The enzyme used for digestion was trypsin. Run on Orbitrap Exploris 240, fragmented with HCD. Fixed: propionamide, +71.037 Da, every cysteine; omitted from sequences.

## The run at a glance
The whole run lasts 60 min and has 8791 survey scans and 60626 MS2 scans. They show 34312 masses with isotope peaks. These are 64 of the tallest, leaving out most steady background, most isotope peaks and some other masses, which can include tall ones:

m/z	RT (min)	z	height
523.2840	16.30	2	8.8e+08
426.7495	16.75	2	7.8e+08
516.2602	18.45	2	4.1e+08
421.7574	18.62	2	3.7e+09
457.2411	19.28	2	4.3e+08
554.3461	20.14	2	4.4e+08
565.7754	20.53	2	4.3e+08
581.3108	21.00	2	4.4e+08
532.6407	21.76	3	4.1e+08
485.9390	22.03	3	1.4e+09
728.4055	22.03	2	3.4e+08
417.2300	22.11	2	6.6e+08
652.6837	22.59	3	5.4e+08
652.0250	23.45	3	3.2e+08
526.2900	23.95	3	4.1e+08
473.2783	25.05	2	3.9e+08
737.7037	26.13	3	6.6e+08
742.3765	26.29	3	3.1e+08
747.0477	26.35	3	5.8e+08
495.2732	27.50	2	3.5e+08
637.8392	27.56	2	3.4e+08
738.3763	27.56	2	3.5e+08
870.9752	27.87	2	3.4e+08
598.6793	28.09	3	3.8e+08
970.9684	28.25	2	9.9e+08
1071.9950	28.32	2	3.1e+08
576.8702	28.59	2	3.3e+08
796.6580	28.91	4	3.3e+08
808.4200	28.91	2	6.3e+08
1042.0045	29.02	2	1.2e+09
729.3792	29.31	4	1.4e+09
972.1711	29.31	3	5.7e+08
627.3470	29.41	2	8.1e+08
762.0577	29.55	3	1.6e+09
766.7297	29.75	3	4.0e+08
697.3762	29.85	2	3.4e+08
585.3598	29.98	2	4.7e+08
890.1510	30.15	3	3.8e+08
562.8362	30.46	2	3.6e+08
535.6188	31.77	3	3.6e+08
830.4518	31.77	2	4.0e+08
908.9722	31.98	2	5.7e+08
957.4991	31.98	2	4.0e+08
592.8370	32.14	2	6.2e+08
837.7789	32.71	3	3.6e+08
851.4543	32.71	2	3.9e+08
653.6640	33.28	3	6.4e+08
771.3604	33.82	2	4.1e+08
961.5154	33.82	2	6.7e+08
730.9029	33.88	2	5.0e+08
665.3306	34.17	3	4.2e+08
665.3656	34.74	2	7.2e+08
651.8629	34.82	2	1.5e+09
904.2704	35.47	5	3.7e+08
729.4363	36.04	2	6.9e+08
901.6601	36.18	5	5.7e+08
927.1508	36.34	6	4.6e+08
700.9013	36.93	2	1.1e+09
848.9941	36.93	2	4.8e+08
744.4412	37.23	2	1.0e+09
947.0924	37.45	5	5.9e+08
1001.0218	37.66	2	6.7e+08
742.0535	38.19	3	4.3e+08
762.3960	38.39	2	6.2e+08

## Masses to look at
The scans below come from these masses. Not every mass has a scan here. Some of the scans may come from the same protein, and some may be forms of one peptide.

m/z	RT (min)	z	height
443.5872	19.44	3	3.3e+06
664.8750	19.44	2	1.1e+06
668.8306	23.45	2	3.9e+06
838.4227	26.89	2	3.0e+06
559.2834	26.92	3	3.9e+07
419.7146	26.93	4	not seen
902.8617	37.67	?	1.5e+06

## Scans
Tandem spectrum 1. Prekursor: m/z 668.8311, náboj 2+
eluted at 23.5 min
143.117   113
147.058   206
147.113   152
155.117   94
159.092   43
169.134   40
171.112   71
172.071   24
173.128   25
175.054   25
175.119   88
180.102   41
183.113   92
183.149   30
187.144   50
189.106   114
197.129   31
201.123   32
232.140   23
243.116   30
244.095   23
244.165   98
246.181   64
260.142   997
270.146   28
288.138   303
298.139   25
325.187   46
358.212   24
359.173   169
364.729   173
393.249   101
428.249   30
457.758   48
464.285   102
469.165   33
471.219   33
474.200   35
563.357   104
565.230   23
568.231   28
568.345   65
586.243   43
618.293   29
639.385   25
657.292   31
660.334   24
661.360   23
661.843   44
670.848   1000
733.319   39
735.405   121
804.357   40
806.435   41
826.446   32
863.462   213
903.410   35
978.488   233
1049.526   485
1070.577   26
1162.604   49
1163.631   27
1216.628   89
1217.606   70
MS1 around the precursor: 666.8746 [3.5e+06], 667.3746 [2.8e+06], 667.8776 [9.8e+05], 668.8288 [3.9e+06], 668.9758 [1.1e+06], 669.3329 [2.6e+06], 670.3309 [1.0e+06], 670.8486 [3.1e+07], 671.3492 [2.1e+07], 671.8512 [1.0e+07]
Ion assignments:
| m/z | ion |
|---|---|
| 147.113 | y1+ |
| 246.181 | y2+ |
| 393.249 | y3+ |
| 464.285 | y4+ |
| 563.357 | y5+ |
| 735.405 | y7+ |
| 806.435 | y8+ |
| 863.462 | y9+ |
| 978.488 | y10+ |
| 1049.526 | y11+ |
| 1162.604 | y12+ |
| 288.138 | b2+ |
| 359.173 | b3+ |
| 474.200 | b4+ |
| 661.360 | y6-NH3+ |
| 147.058 | a1+ |
| 260.142 | a2+ |
| 143.117 | internal VA-CO |
| 171.112 | internal VA |
Interpretation: CLADGAGDVAFVK
Confidence: 99%

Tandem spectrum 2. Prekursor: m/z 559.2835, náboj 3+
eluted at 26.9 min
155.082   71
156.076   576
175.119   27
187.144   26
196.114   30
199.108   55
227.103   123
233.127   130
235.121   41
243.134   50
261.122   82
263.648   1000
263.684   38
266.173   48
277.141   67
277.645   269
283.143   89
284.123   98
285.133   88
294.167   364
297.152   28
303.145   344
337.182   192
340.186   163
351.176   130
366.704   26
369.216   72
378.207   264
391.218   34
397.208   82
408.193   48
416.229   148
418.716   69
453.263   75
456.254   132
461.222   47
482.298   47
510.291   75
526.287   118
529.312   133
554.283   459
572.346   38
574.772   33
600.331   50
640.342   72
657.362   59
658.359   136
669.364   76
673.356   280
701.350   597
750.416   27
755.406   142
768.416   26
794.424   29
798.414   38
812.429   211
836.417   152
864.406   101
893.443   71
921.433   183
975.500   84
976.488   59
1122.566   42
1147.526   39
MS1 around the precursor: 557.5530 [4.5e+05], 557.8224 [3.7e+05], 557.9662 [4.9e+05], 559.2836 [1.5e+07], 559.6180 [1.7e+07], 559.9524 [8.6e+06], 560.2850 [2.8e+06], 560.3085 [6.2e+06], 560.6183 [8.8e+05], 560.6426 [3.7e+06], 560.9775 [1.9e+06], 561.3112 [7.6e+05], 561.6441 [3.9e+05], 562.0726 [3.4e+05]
Ion assignments:
| m/z | ion |
|---|---|
| 156.076 | y1+ |
| 303.145 | y2+ |
| 416.229 | y3+ |
| 529.312 | y4+ |
| 658.359 | y5+ |
| 755.406 | y6+ |
| 378.207 | y6++ |
| 812.429 | y7+ |
| 975.500 | y8+ |
| 1122.566 | y9+ |
| 294.167 | b2+ |
| 391.218 | b3+ |
| 196.114 | b3++ |
| 554.283 | b4+ |
| 277.645 | b4++ |
| 701.350 | b5+ |
| 351.176 | b5++ |
| 864.406 | b6+ |
| 921.433 | b7+ |
| 461.222 | b7++ |
| 1147.526 | b9+ |
| 285.133 | y2-H2O+ |
| 640.342 | y5-H2O+ |
| 794.424 | y7-H2O+ |
| 277.141 | b2-NH3+ |
| 266.173 | a2+ |
| 526.287 | a4+ |
| 673.356 | a5+ |
| 836.417 | a6+ |
| 893.443 | a7+ |
| 155.082 | internal GP |
| 199.108 | internal PE-CO |
| 227.103 | internal PE |
| 233.127 | internal PY-CO |
| 235.121 | internal HP |
| 243.134 | internal EL |
| 261.122 | internal PY |
| 284.123 | internal GPE |
| 340.186 | internal PEL |
| 397.208 | internal GPEL |
| 408.193 | internal PYF |
Interpretation: RHPYFYGPELLFH
Confidence: 99%

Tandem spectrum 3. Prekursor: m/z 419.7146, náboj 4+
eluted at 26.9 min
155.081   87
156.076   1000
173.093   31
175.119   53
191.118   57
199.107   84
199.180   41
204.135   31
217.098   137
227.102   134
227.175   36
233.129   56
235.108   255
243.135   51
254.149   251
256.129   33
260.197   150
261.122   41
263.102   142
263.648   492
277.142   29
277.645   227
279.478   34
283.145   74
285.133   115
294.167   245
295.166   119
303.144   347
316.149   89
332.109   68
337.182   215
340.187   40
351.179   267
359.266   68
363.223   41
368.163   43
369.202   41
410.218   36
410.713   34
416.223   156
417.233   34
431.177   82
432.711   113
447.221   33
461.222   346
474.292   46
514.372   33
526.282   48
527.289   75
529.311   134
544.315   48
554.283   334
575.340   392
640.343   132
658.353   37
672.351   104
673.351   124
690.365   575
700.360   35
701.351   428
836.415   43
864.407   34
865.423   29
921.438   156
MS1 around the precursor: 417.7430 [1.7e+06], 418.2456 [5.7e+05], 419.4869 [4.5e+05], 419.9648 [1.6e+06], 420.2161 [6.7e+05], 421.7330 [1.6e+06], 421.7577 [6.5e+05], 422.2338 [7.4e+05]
Same neutral mass as scan 2, at another charge and at about the same time. Shared peaks include that scan's b5++, b6+, b7+, b7++, y1+, y2+, y4+ and y5+.
Ion assignments:
| m/z | ion |
|---|---|
| 156.076 | y1+ |
| 303.144 | y2+ |
| 529.311 | y4+ |
| 658.353 | y5+ |
| 294.167 | b2+ |
| 554.283 | b4+ |
| 277.645 | b4++ |
| 701.351 | b5+ |
| 351.179 | b5++ |
| 864.407 | b6+ |
| 432.711 | b6++ |
| 921.438 | b7+ |
| 461.222 | b7++ |
| 285.133 | y2-H2O+ |
| 640.343 | y5-H2O+ |
| 369.202 | y6-H2O++ |
| 277.142 | b2-NH3+ |
| 363.223 | a3+ |
| 673.351 | a5+ |
| 836.415 | a6+ |
| 155.081 | internal GP |
| 199.107 | internal PE-CO |
| 199.180 | internal LL-CO |
| 227.102 | internal PE |
| 227.175 | internal LL |
| 233.129 | internal PY-CO |
| 243.135 | internal EL |
| 261.122 | internal PY |
| 340.187 | internal PEL |
| 368.163 | internal FYG |
Interpretation: RHPYFYGPELLFH
Confidence: 99%

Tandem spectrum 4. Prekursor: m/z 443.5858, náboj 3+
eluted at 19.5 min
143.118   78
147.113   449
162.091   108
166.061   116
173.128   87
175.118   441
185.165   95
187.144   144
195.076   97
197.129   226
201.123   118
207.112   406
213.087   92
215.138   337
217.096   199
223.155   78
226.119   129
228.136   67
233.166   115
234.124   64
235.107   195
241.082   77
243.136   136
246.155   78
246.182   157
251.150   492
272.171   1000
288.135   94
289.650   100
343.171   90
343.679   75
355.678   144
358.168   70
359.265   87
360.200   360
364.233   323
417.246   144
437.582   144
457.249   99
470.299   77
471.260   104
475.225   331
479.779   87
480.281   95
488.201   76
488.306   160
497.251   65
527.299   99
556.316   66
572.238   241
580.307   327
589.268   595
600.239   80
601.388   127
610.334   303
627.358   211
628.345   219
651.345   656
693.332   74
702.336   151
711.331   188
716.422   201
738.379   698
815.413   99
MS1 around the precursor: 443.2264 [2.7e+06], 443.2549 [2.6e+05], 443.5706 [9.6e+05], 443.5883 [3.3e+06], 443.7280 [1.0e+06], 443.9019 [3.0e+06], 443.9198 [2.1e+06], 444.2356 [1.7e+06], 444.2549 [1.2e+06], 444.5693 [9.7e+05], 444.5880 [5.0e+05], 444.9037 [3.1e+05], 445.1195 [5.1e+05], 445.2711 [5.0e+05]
Ion assignments:
| m/z | ion |
|---|---|
| 147.113 | y1+ |
| 246.182 | y2+ |
| 359.265 | y3+ |
| 488.306 | y4+ |
| 601.388 | y5+ |
| 716.422 | y6+ |
| 479.779 | y8++ |
| 470.299 | y4-H2O+ |
| 471.260 | y8-NH3++ |
| 241.082 | b2-NH3+ |
| 711.331 | b6-NH3+ |
| 355.678 | b6-H2O++ |
| 437.582 | p-H2O+++ |
| 480.281 | y8++ isotope |
Interpretation: QELNKDLELVK
Confidence: 99%
Further peaks fit a co-eluting peptide: IHLYTLNDNAR [z=3] - y1+ 175.118, y2+ 246.155, b2+ 251.150, y3+ 360.200, b3+ 364.233, y4+ 475.225, b4+ 527.299, y5+ 589.268, b5+ 628.345

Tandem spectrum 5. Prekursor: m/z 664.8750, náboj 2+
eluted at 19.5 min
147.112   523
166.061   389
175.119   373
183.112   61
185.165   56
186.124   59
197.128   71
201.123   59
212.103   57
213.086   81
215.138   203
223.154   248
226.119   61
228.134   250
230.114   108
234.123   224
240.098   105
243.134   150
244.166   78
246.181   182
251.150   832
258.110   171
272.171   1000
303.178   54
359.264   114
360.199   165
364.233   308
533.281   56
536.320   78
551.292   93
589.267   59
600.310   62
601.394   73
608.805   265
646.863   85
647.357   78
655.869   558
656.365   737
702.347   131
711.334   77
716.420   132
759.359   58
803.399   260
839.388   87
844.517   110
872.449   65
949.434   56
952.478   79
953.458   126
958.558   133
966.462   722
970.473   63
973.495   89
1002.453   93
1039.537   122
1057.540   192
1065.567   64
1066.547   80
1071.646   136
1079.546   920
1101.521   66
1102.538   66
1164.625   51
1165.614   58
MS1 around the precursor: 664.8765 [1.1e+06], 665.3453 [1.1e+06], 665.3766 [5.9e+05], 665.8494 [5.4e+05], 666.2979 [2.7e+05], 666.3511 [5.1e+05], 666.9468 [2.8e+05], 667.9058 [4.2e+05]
The same neutral mass as scan 4, in a different charge state and at about the same time. Recurring here: that scan's y1+, y2+, y3+, y5+ and y6+.
Ion assignments:
| m/z | ion |
|---|---|
| 147.112 | y1+ |
| 246.181 | y2+ |
| 359.264 | y3+ |
| 601.394 | y5+ |
| 716.420 | y6+ |
| 844.517 | y7+ |
| 958.558 | y8+ |
| 1071.646 | y9+ |
| 536.320 | y9++ |
| 258.110 | b2+ |
| 970.473 | b8+ |
| 240.098 | b2-H2O+ |
| 711.334 | b6-NH3+ |
| 952.478 | b8-H2O+ |
| 953.458 | b8-NH3+ |
| 1065.567 | b9-H2O+ |
| 1066.547 | b9-NH3+ |
| 533.281 | b9-H2O++ |
| 1164.625 | b10-H2O+ |
| 1165.614 | b10-NH3+ |
| 230.114 | a2+ |
| 655.869 | p-H2O++ |
| 656.365 | p-NH3++ |
Interpretation: QELNKDLELVK
Confidence: 99%
Further peaks fit a co-eluting peptide: IHLYTLNDNAR [z=2] - y1+ 175.119, b2+ 251.150, y3+ 360.199, b3+ 364.233, y5+ 589.267, y7+ 803.399, y8+ 966.462, y9+ 1079.546

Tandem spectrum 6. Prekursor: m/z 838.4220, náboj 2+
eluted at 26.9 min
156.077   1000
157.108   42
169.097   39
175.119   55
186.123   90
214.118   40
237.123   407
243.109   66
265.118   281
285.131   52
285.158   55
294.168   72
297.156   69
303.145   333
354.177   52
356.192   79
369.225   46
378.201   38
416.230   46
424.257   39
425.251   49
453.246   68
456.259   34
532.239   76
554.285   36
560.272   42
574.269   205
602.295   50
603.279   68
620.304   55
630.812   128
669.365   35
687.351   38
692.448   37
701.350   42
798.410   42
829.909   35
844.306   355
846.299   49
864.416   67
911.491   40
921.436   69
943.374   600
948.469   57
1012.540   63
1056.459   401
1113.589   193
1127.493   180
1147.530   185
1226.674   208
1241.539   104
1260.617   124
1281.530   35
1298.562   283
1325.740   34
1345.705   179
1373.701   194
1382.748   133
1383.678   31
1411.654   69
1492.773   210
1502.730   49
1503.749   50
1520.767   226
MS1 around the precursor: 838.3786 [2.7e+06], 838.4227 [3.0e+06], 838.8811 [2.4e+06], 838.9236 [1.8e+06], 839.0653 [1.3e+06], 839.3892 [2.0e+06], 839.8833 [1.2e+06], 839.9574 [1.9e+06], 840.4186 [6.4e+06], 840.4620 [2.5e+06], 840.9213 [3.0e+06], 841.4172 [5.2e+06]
The same neutral mass as scan 3, at another charge and at about the same time. Shared peaks include that scan's b2+, b4+, b5+, b6+, b7+, y1+ and y2+.
Ion assignments:
| m/z | ion |
|---|---|
| 156.077 | y1+ |
| 303.145 | y2+ |
| 416.230 | y3+ |
| 294.168 | b2+ |
| 554.285 | b4+ |
| 701.350 | b5+ |
| 864.416 | b6+ |
| 921.436 | b7+ |
| 1147.530 | b9+ |
| 574.269 | b9++ |
| 1260.617 | b10+ |
| 630.812 | b10++ |
| 1373.701 | b11+ |
| 687.351 | b11++ |
| 1520.767 | b12+ |
| 1503.749 | b12-NH3+ |
| 1345.705 | a11+ |
| 1492.773 | a12+ |
| 829.909 | p-NH3++ |
Interpretation: RHPYFYGPELLFH
Confidence: 99%

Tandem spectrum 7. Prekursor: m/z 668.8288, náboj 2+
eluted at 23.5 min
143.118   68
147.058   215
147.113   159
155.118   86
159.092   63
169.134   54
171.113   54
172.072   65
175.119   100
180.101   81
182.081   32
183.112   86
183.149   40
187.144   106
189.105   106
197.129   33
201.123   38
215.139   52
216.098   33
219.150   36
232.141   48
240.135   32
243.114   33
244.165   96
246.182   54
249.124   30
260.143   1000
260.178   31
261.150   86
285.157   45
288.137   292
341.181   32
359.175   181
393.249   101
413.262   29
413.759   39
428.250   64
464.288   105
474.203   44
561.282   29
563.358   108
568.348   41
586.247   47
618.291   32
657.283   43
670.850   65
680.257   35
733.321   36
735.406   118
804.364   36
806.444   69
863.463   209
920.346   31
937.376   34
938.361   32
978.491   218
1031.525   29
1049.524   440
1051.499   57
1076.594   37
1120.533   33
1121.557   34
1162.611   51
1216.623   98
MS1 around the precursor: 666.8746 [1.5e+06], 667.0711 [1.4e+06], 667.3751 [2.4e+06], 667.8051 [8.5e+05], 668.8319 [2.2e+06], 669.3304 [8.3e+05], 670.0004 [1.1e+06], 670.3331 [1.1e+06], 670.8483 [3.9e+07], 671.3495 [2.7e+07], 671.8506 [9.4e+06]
Same precursor as scan 1 and at about the same time. Shared peaks include that scan's y4+, y5+, y7+, y8+, y9+, y10+, y11+ and y12+.
Ion assignments:
| m/z | ion |
|---|---|
| 147.113 | y1+ |
| 246.182 | y2+ |
| 393.249 | y3+ |
| 464.288 | y4+ |
| 563.358 | y5+ |
| 735.406 | y7+ |
| 806.444 | y8+ |
| 863.463 | y9+ |
| 978.491 | y10+ |
| 1049.524 | y11+ |
| 1162.611 | y12+ |
| 288.137 | b2+ |
| 359.175 | b3+ |
| 474.203 | b4+ |
| 1031.525 | y11-H2O+ |
| 147.058 | a1+ |
| 260.143 | a2+ |
| 143.118 | internal VA-CO |
| 171.113 | internal VA |
Interpretation: CLADGAGDVAFVK
Confidence: 99%

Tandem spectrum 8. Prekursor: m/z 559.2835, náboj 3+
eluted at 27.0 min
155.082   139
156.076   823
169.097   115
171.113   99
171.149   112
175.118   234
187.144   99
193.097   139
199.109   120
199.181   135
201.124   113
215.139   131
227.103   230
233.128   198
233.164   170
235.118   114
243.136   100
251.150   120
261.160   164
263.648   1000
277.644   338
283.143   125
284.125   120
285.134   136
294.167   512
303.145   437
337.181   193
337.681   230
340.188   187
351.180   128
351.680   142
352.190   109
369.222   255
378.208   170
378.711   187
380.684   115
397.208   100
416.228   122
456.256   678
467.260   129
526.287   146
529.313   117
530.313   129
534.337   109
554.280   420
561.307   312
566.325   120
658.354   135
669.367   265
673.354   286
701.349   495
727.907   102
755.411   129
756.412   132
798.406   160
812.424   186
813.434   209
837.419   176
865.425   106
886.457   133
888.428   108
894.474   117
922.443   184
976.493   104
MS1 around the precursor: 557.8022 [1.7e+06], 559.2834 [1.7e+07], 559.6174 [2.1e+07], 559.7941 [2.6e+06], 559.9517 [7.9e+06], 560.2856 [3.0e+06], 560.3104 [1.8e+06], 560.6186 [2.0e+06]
Same precursor as scan 2 and at about the same time. The peaks in common include scan 2's y1+, y2+, y3+, y4+, y5+, y6+, y6++ and y7+.
Ion assignments:
| m/z | ion |
|---|---|
| 156.076 | y1+ |
| 303.145 | y2+ |
| 416.228 | y3+ |
| 529.313 | y4+ |
| 658.354 | y5+ |
| 755.411 | y6+ |
| 378.208 | y6++ |
| 812.424 | y7+ |
| 294.167 | b2+ |
| 554.280 | b4+ |
| 277.644 | b4++ |
| 701.349 | b5+ |
| 351.180 | b5++ |
| 285.134 | y2-H2O+ |
| 526.287 | a4+ |
| 673.354 | a5+ |
| 284.125 | internal GPE |
| 340.188 | internal PEL |
| 397.208 | internal GPEL |
Interpretation: RHPYFYGPELLFH
Confidence: 99%

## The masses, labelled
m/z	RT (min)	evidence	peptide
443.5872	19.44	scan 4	QELNKDLELVK
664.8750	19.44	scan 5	QELNKDLELVK
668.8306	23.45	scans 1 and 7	CLADGAGDVAFVK
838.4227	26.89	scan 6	RHPYFYGPELLFH
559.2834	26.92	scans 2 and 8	RHPYFYGPELLFH
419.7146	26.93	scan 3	RHPYFYGPELLFH
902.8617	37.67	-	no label